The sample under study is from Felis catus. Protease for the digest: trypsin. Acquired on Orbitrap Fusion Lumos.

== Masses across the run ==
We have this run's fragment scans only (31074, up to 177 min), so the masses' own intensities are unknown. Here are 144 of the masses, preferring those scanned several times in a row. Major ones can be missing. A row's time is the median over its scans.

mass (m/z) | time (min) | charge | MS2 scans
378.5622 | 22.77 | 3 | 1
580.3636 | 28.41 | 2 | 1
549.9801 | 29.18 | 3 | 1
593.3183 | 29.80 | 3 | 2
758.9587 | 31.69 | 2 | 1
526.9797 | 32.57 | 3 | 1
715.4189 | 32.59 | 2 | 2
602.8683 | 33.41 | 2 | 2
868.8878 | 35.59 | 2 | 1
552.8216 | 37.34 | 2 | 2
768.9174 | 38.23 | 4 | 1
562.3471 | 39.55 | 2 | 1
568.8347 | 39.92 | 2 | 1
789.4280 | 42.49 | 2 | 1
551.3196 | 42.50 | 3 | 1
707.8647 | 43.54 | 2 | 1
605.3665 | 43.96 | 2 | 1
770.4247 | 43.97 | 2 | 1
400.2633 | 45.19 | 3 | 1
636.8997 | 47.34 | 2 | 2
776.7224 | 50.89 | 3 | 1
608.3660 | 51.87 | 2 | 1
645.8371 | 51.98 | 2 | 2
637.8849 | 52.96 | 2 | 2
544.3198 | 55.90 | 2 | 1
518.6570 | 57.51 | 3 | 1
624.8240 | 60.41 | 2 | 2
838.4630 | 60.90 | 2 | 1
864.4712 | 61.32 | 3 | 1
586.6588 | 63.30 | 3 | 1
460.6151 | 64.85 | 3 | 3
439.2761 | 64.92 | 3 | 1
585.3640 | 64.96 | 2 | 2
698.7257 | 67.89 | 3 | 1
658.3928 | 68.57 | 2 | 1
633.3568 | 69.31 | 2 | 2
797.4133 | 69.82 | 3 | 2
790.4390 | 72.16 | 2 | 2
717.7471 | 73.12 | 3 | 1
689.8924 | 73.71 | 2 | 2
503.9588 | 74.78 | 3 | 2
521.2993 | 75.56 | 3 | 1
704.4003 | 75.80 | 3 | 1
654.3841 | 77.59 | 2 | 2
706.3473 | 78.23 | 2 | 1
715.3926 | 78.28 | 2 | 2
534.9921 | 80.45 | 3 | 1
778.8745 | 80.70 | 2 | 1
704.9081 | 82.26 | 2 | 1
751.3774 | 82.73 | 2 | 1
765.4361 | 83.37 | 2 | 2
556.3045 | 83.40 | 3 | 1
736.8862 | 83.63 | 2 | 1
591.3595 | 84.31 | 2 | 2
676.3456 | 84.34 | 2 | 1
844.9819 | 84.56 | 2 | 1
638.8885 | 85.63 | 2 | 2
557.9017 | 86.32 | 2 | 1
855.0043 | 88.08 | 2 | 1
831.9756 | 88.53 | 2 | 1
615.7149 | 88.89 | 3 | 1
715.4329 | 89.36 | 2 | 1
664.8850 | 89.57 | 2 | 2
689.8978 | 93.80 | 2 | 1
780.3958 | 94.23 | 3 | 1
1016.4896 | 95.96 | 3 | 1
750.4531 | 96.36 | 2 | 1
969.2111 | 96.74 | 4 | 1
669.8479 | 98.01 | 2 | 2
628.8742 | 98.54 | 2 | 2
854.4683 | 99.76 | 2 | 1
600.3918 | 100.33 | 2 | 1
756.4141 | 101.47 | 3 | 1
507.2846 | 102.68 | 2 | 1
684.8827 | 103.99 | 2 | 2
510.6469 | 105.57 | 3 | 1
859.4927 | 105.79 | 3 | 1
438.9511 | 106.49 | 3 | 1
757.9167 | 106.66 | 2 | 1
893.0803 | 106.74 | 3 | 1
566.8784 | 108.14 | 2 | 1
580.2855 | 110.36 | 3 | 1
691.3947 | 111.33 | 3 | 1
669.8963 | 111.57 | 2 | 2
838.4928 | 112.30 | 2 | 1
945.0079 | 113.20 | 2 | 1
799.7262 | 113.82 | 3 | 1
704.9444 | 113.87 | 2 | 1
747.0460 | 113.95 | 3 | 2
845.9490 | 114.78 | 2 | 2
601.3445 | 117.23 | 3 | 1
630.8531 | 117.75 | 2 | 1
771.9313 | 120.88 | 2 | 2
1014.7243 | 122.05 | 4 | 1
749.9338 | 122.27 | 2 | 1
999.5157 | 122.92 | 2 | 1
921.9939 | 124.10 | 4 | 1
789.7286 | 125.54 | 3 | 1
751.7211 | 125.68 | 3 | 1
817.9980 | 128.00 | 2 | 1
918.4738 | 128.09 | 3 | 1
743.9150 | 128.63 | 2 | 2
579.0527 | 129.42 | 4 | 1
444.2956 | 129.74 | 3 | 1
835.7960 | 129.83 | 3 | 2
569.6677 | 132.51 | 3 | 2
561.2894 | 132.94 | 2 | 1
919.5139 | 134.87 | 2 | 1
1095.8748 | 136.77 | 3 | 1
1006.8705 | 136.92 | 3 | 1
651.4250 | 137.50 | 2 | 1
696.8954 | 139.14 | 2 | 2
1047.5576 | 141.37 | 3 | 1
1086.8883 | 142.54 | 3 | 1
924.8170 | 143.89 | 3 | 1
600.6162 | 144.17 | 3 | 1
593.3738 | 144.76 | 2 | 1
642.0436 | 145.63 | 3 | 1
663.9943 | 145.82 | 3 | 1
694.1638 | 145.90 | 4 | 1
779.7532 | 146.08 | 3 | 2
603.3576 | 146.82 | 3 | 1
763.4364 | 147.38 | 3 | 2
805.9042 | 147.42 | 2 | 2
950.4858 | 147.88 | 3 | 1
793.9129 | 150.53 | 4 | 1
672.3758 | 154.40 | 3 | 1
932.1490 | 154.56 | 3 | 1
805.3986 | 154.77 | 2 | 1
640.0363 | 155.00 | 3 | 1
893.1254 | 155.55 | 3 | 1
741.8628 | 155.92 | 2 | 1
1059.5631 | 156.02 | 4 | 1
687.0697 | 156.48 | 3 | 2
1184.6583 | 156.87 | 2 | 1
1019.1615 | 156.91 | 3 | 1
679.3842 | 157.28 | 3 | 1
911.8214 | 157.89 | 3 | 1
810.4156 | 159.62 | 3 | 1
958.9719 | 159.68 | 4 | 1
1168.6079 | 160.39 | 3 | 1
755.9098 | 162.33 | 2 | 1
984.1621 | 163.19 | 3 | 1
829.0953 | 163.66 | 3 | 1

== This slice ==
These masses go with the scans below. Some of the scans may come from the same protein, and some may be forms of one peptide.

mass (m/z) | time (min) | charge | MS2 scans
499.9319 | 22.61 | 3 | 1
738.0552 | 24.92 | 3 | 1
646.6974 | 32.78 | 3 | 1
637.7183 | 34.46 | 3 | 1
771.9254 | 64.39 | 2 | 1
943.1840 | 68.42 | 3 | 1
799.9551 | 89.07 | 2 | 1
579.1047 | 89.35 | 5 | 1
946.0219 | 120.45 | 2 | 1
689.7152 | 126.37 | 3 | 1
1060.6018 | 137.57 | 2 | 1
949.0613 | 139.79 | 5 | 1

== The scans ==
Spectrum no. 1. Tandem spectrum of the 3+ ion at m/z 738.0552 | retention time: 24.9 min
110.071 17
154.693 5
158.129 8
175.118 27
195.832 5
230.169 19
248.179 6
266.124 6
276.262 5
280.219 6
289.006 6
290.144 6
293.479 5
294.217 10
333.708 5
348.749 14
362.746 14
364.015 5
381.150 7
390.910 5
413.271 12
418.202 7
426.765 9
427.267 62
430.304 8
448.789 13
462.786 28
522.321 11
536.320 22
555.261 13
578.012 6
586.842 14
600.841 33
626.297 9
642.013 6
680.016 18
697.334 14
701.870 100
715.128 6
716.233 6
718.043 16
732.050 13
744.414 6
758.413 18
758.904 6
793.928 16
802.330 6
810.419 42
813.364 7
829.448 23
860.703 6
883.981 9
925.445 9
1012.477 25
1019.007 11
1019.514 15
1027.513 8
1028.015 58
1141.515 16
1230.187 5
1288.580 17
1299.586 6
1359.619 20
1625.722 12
What each peak is: 175.118 y1+ +R | 290.144 y2+ +D | 418.202 y3+ +Q | 555.261 y4+ +H | 626.297 y5+ +A | 697.334 y6+ +A | 810.419 y7+ +L | 925.445 y8+ +D | 1012.477 y9+ +S | 1141.515 y10+ +E | 1288.580 y11+ +F | 1359.619 y12+ +A | 1625.722 y14+ +HE | 813.364 y14++ | 294.217 b1++ +(+229.16)-K(+229.16) | 362.746 b2++ +H | 427.267 b3++ +E | 462.786 b4++ +A | 536.320 b5++ +F | 600.841 b6++ +E | 701.870 b8++ +SD | 758.413 b9++ +L | 793.928 b10++ +A | 829.448 b11++ +A | 1019.514 b14++ +HQD | 732.050 prec-H2O+++ | 266.124 internal HQ | 381.150 internal HQD | 110.071 H immonium | 230.169 tag ion
Peptide matches:
  (+229.16)-K(+229.16)HEAFESDLAAHQDR 99%
Protein: Actinin alpha 4 (ACTN4, A0ABI8AA22)

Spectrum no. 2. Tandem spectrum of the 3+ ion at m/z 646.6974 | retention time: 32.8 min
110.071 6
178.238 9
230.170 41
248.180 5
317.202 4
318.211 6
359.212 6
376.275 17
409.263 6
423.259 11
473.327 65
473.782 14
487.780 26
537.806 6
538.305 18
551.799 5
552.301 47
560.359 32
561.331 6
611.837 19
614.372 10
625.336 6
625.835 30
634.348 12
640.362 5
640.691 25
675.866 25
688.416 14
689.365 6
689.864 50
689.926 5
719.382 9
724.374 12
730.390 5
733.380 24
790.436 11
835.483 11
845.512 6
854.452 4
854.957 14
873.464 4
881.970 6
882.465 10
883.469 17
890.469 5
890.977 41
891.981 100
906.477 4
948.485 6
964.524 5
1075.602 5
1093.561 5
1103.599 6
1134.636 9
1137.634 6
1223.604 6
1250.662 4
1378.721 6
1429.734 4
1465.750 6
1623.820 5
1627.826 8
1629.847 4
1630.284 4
What each peak is: 376.275 y1+ +K(+229.16) | 473.327 y2+ +P | 560.359 y3+ +S | 688.416 y4+ +Q | 835.483 y5+ +F | 964.524 y6+ +E | 1093.561 y7+ +E | 790.436 y9++ +K(+229.16)E | 359.212 b1+ +(+229.16)-E | 845.512 b3+ +K(+229.16)E | 423.259 b3++ | 487.780 b4++ +E | 1103.599 b5+ +E | 552.301 b5++ | 1250.662 b6+ +F | 625.835 b6++ | 1378.721 b7+ +Q | 689.864 b7++ | 1465.750 b8+ +S | 733.380 b8++ | 724.374 b8-H2O++ | 1075.602 a5+ | 640.691 prec-H2O+++ | 230.170 tag ion
Peptide matches:
  (+229.16)-EK(+229.16)EEEFQSPK(+229.16) 99%
Protein: Inter-alpha-trypsin inhibitor heavy chain 4 (ITIH4, A0ABI7XZM6)

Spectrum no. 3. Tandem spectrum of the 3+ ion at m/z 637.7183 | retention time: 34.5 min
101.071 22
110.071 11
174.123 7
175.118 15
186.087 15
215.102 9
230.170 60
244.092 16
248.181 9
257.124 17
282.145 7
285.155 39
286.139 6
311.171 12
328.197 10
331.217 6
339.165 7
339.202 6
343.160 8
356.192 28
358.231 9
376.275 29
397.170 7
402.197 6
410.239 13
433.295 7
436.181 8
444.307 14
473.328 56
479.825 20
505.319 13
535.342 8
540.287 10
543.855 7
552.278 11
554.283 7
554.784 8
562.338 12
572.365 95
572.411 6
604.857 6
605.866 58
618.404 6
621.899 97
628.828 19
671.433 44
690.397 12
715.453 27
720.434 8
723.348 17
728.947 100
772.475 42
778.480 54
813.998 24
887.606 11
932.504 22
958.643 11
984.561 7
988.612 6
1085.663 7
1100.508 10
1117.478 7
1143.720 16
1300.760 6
What each peak is: 376.275 y1+ +K(+229.16) | 473.328 y2+ +P | 887.606 y4+ +GK(+229.16) | 444.307 y4++ | 958.643 y5+ +A | 479.825 y5++ | 543.855 y6++ +Q | 1143.720 y7+ +G | 572.365 y7++ | 621.899 y8++ +V | 671.433 y9++ +V | 728.947 y10++ +D | 778.480 y11++ +V | 813.998 y12++ +A | 285.155 b3+ +VGQ | 356.192 b4+ +A | 535.342 y6-NH3++ | 720.434 y10-NH3++ | 339.165 b4-NH3+ | 552.278 b6-H2O+ | 328.197 a4+ | 186.087 internal GQ | 215.102 internal VD | 257.124 internal GQA | 286.139 internal AVD | 101.071 Q immonium | 230.170 tag ion
Peptide matches:
  VGQAVDVVGQAGK(+229.16)PK(+229.16) 99%
Protein: 26S proteasome non-ATPase regulatory subunit 2 (PSMD2, A0ABI7YNY0)

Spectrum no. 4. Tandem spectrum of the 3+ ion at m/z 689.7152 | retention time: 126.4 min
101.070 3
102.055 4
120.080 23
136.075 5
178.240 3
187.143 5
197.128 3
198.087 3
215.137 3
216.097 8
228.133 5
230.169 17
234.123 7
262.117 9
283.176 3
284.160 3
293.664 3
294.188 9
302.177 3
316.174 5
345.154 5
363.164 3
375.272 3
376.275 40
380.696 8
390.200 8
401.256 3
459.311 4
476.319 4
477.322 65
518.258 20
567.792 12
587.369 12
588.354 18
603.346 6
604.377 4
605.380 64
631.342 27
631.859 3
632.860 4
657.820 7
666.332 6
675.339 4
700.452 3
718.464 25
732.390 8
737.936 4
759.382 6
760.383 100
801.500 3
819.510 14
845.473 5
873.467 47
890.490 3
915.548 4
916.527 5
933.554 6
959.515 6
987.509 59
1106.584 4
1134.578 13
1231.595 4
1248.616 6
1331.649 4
What each peak is: 376.275 y1+ +K(+229.16) | 477.322 y2+ +T | 605.380 y3+ +Q | 718.464 y4+ +L | 819.510 y5+ +T | 933.554 y6+ +N | 390.200 b1+ +(+229.16)-C(+57.02) | 518.258 b2+ +Q | 631.342 b3+ +L | 760.383 b4+ +E | 873.467 b5+ +I | 987.509 b6+ +N | 1134.578 b7+ +F | 1248.616 b8+ +N | 459.311 y2-H2O+ | 587.369 y3-H2O+ | 588.354 y3-NH3+ | 294.188 y3-H2O++ | 700.452 y4-H2O+ | 801.500 y5-H2O+ | 401.256 y5-H2O++ | 915.548 y6-H2O+ | 916.527 y6-NH3+ | 1231.595 b8-NH3+ | 1331.649 b9-H2O+ | 603.346 a3+ | 732.390 a4+ | 845.473 a5+ | 959.515 a6+ | 1106.584 a7+ | 187.143 internal TL-CO | 197.128 internal TL-H2O | 198.087 internal NT-H2O | 215.137 internal TL | 216.097 internal NT | 228.133 internal IN | 234.123 internal NF-CO | 262.117 internal NF | 345.154 internal FNT-H2O | 363.164 internal FNT | 101.070 Q immonium | 102.055 E immonium | 120.080 F immonium | 230.169 tag ion
Peptide matches:
  (+229.16)-C(+57.02)QLEINFNTLQTK(+229.16) 99%
Protein: Actinin alpha 4 (ACTN4, A0ABI8AA22)

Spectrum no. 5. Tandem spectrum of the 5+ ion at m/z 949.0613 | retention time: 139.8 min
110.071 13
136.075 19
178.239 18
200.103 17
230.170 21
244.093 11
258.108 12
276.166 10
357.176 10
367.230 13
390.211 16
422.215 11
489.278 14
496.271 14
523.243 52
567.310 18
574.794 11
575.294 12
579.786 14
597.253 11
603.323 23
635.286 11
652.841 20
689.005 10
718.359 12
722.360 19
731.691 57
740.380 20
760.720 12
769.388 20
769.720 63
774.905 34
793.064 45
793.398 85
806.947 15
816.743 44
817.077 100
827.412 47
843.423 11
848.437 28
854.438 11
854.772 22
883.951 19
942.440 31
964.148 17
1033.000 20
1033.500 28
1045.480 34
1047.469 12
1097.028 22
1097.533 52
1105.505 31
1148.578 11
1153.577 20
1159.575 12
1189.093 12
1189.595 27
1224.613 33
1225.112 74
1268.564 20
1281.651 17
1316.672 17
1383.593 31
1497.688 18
What each peak is: 276.166 y2+ +TR | 390.211 y3+ +N | 489.278 y4+ +V | 603.323 y5+ +N | 740.380 y6+ +H | 827.412 y7+ +S | 942.440 y8+ +D | 1105.505 y9+ +Y | 1268.564 y10+ +Y | 1383.593 y11+ +D | 367.230 b1+ +(+229.16)-H | 496.271 b2+ +E | 567.310 b3+ +A | 843.423 b5+ +FE | 422.215 b5++ | 1045.480 b7+ +SD | 523.243 b7++ | 579.786 b8++ +L | 1033.000 b16++ | 689.005 b16+++ | 1097.028 b17++ +Q | 731.691 b17+++ | 1153.577 b18++ +I | 769.388 b18+++ | 1189.093 b19++ +A | 793.064 b19+++ | 1224.613 b20++ +A | 816.743 b20+++ | 854.438 b21+++ +I | 1316.672 b22++ +A | 200.103 internal AQ | 244.093 internal QD | 258.108 internal EQ | 357.176 internal VEQ | 110.071 H immonium | 136.075 Y immonium | 230.170 tag ion | 793.398 b19+++ isotope | 817.077 b20+++ isotope | 854.772 b21+++ isotope | 1033.500 b16++ isotope | 1097.533 b17++ isotope | 1189.595 b19++ isotope | 1225.112 b20++ isotope
Peptide matches:
  (+229.16)-HEAFESDLAAHQDRVEQIAAIAQELNELDYYDSHNVNTR 99%
Protein: Actinin alpha 4 (ACTN4, A0ABI8AA22)

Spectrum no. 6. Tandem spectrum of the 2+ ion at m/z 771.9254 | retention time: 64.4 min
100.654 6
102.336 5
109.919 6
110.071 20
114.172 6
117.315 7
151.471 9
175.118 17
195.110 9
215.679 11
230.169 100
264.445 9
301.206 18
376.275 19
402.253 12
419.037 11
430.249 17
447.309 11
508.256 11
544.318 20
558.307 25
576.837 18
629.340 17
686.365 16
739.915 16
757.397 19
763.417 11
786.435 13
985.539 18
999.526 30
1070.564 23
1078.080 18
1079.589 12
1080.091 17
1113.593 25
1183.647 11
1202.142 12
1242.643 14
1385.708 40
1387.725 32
What each peak is: 175.118 y1+ +R | 544.318 y5+ | 985.539 y10+ | 1113.593 y11+ +Q | 1242.643 y12+ +E | 301.206 b1+ +(+229.16)-A | 430.249 b2+ +E | 558.307 b3+ +Q | 629.340 b4+ +A | 686.365 b5+ +G | 757.397 b6+ +A | 999.526 b8+ +LE | 1070.564 b9+ +A | 1183.647 b10+ +L | 402.253 a2+ | 763.417 prec-NH3++ | 230.169 tag ion
Peptide matches:
  (+229.16)-AEQAGALEALQGR 99%
Protein: Nuclear mitotic apparatus protein 1 N-terminal hook domain-containing protein (NUMA1, A0ABI8A9V2)

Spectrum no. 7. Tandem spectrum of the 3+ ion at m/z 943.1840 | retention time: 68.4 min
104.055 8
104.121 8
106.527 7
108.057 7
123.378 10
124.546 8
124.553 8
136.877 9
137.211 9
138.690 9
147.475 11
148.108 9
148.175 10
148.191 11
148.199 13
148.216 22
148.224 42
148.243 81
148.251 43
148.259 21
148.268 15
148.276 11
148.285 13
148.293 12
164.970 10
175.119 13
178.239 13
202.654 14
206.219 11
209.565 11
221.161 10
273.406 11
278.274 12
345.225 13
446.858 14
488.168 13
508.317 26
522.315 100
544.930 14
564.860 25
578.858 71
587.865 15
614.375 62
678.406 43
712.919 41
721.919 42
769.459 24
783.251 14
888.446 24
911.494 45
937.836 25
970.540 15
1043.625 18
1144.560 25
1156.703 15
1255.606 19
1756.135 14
What each peak is: 175.119 y1+ +R | 345.225 y3+ +GL | 888.446 y8+ | 1144.560 y10+ +QQ | 1043.625 b5+ | 522.315 b5++ | 1156.703 b6+ +L | 578.858 b6++ | 614.375 b7++ +A | 678.406 b8++ +Q | 721.919 b9++ +S | 970.540 b13++ | 1255.606 y11-NH3+ | 712.919 b9-H2O++ | 769.459 b10-H2O++
Peptide matches:
  (+229.16)-K(+229.16)EQAQLAQSLQQQEQASQGLR 90%
Protein: Nuclear mitotic apparatus protein 1 N-terminal hook domain-containing protein (NUMA1, A0ABI8A9V2)

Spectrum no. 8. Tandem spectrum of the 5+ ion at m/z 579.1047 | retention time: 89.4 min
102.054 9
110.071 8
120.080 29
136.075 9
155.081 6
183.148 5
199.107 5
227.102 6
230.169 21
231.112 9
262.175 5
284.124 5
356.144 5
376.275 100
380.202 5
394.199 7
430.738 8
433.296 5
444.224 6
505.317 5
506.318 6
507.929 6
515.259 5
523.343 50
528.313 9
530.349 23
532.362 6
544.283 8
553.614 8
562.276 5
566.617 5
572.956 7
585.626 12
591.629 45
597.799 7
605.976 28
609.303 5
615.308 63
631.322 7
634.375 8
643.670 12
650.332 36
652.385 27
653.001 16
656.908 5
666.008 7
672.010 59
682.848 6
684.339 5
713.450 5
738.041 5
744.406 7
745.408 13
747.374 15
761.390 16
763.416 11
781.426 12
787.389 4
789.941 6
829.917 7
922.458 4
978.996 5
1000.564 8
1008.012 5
What each peak is: 376.275 y1+ +K(+229.16) | 523.343 y2+ +F | 262.175 y2++ | 652.385 y3+ +E | 781.426 y4+ +E | 650.332 b4+ | 787.389 b5+ +H | 394.199 b5++ | 761.390 b9++ | 507.929 b9+++ | 829.917 b10++ +H | 553.614 b10+++ | 591.629 b12+++ +GG | 922.458 b13++ +A | 615.308 b13+++ | 978.996 b14++ +L | 653.001 b14+++ | 672.010 b15+++ +G | 747.374 b17+++ +PE | 506.318 y2-NH3+ | 634.375 y3-H2O+ | 763.416 y4-H2O+ | 430.738 y5-H2O++ | 155.081 internal GP | 199.107 internal PE-CO | 227.102 internal PE | 284.124 internal GPE | 356.144 internal PEE | 102.054 E immonium | 110.071 H immonium | 120.080 F immonium | 230.169 tag ion
Peptide matches:
  (+229.16)-ASFN(+0.98)HFDK(+229.16)DHGGALGPEEFK(+229.16) 95%
Protein: Actinin alpha 4 (ACTN4, A0ABI8AA22)

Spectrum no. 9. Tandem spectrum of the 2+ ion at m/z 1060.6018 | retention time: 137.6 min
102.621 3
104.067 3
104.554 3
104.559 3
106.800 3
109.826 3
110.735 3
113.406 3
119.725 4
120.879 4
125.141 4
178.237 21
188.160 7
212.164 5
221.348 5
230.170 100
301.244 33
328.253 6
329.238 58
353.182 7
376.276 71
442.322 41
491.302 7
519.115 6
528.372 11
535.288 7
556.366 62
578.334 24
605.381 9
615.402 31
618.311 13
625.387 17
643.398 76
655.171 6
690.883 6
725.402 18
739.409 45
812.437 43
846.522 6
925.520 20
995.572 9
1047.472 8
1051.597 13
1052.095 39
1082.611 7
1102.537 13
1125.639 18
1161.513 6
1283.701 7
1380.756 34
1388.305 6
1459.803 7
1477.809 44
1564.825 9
What each peak is: 376.276 y1+ +K(+229.16) | 491.302 y2+ +D | 578.334 y3+ +S | 725.402 y4+ +F | 812.437 y5+ +S | 925.520 y6+ +I | 1125.639 y8+ +SL | 1283.701 y10+ +GT | 1380.756 y11+ +P | 690.883 y11++ | 1477.809 y12+ +P | 739.409 y12++ | 329.238 b1+ +(+229.16)-V | 442.322 b2+ +L | 556.366 b3+ +N | 643.398 b4+ +S | 995.572 b8+ | 1082.611 b9+ +S | 1459.803 y12-H2O+ | 625.387 b4-H2O+ | 301.244 a1+ | 528.372 a3+ | 615.402 a4+ | 1051.597 prec-H2O++ | 1052.095 prec-NH3++ | 353.182 internal PPGT | 230.170 tag ion
Peptide matches:
  (+229.16)-VLNSPPGTSLISFSDK(+229.16) 99%
Protein: Alanine--glyoxylate aminotransferase (AGXT, P41689)

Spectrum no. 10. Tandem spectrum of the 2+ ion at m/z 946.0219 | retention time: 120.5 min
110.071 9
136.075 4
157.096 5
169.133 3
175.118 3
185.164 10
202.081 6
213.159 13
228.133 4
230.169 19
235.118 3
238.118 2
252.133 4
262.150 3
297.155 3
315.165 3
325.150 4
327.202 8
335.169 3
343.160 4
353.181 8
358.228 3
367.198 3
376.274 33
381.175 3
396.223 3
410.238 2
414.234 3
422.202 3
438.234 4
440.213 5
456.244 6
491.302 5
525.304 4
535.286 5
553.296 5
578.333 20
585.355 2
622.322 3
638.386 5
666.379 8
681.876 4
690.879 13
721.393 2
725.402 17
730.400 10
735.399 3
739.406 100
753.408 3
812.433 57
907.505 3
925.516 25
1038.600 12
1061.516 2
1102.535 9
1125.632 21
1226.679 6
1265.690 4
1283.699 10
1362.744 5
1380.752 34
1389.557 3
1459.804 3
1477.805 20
Relative to scan 9, this peptide measures about 229.16 Da lighter. Shared peaks include scan 9's y5+, y6+, y8+, y10+, y11+, y11++, y12+ and y12++. Shifted by that mass: that scan's b2+ to 213.159, b3+ to 327.202, b4+ to 414.234.
What each peak is: 376.274 y1+ +K(+229.16) | 491.302 y2+ +D | 578.333 y3+ +S | 725.402 y4+ +F | 812.433 y5+ +S | 925.516 y6+ +I | 1038.600 y7+ +L | 1125.632 y8+ +S | 1226.679 y9+ +T | 1283.699 y10+ +G | 1380.752 y11+ +P | 690.879 y11++ | 1477.805 y12+ +P | 739.406 y12++ | 213.159 b2+ +VL | 327.202 b3+ +N | 414.234 b4+ +S | 907.505 y6-H2O+ | 1265.690 y10-H2O+ | 1362.744 y11-H2O+ | 681.876 y11-H2O++ | 1459.804 y12-H2O+ | 730.400 y12-H2O++ | 396.223 b4-H2O+ | 185.164 a2+ | 202.081 internal NS | 228.133 internal LN | 252.133 internal PPG | 297.155 internal LNS-H2O | 315.165 internal LNS | 343.160 internal PGTS | 353.181 internal PPGT | 440.213 internal PPGTS | 456.244 internal PGTSL | 553.296 internal PPGTSL | 230.169 tag ion
Peptide matches:
  VLNSPPGTSLISFSDK(+229.16) 99%
Protein: Alanine--glyoxylate aminotransferase (AGXT, P41689)

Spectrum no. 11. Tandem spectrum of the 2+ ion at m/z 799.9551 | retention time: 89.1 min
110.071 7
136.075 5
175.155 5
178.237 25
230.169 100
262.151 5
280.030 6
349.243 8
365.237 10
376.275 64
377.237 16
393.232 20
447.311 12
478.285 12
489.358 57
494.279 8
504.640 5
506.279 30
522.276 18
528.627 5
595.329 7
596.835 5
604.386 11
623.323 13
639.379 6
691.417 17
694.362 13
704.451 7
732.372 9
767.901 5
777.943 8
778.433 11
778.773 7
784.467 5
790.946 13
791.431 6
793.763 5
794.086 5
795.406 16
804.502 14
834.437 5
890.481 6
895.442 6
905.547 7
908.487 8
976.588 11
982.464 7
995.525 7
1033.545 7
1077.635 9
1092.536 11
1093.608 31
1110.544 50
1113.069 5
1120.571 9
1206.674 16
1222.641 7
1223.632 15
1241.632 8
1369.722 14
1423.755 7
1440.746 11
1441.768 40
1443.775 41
What each peak is: 376.275 y1+ +K(+229.16) | 489.358 y2+ +I | 604.386 y3+ +D | 691.417 y4+ +S | 804.502 y5+ +L | 905.547 y6+ +T | 976.588 y7+ +A | 1077.635 y8+ +T | 1206.674 y9+ +E | 393.232 b1+ +(+229.16)-Y | 522.276 b2+ +E | 623.323 b3+ +T | 694.362 b4+ +A | 795.406 b5+ +T | 908.487 b6+ +L | 995.525 b7+ +S | 1110.544 b8+ +D | 1223.632 b9+ +I | 890.481 b6-H2O+ | 1092.536 b8-H2O+ | 365.237 a1+ | 494.279 a2+ | 595.329 a3+ | 790.946 prec-H2O++ | 136.075 Y immonium | 230.169 tag ion
Peptide matches:
  (+229.16)-YETATLSDIK(+229.16) 99%
Protein: Actinin alpha 4 (ACTN4, A0ABI8AA22)

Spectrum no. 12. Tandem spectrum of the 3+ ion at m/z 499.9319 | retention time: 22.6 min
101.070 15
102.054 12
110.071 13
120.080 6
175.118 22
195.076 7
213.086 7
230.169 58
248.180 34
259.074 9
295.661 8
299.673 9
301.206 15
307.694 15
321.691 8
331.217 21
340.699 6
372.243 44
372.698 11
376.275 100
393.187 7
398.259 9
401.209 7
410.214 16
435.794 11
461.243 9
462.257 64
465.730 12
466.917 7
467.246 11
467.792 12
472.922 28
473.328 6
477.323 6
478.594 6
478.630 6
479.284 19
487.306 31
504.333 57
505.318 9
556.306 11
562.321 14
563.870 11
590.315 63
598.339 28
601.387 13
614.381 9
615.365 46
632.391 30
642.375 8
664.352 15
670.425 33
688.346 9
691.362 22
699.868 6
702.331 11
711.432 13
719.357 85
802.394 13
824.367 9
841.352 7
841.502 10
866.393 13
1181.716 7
What each peak is: 376.275 y1+ +K(+229.16) | 504.333 y2+ +Q | 632.391 y3+ +Q | 331.217 b1+ +(+229.16)-T | 462.257 b2+ +M | 590.315 b3+ +Q | 719.357 b4+ +E | 866.393 b5+ +M(+15.99) | 487.306 y2-NH3+ | 614.381 y3-H2O+ | 615.365 y3-NH3+ | 702.331 b4-NH3+ | 802.394 b5-CH4SO+ | 562.321 a3+ | 691.362 a4+ | 101.070 Q immonium | 102.054 E immonium | 230.169 tag ion
Peptide matches:
  (+229.16)-TMQEM(+15.99)QQK(+229.16) 99%
Protein: Actinin alpha 4 (ACTN4, A0ABI8AA22)

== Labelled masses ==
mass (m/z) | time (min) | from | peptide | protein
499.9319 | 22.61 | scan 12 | (+229.16)-TMQEM(+15.99)QQK(+229.16) | ACTN4
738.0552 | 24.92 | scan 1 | (+229.16)-K(+229.16)HEAFESDLAAHQDR | ACTN4
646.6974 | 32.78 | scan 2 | (+229.16)-EK(+229.16)EEEFQSPK(+229.16) | ITIH4
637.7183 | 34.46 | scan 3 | VGQAVDVVGQAGK(+229.16)PK(+229.16) | PSMD2
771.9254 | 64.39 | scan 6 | (+229.16)-AEQAGALEALQGR | NUMA1
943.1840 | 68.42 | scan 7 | (+229.16)-K(+229.16)EQAQLAQSLQQQEQASQGLR | NUMA1
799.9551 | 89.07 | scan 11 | (+229.16)-YETATLSDIK(+229.16) | ACTN4
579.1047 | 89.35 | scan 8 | (+229.16)-ASFN(+0.98)HFDK(+229.16)DHGGALGPEEFK(+229.16) | ACTN4
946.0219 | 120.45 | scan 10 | VLNSPPGTSLISFSDK(+229.16) | AGXT
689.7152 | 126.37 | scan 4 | (+229.16)-C(+57.02)QLEINFNTLQTK(+229.16) | ACTN4
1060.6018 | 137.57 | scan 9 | (+229.16)-VLNSPPGTSLISFSDK(+229.16) | AGXT
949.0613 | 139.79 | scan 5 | (+229.16)-HEAFESDLAAHQDRVEQIAAIAQELNELDYYDSHNVNTR | ACTN4

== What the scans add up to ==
- Scans 1, 4, 5, 8, 11 and 12: 6 peptides of Actinin alpha 4 (ACTN4, A0ABI8AA22). These scans cover residues 437-444, 464-476, 554-563, 568-607 and 885-904 of its 1078 residues.
- Scans 6 and 7: 2 peptides of Nuclear mitotic apparatus protein 1 N-terminal hook domain-containing protein (NUMA1, A0ABI8A9V2). These scans cover residues 529-549 and 1168-1180 of its 2124 residues.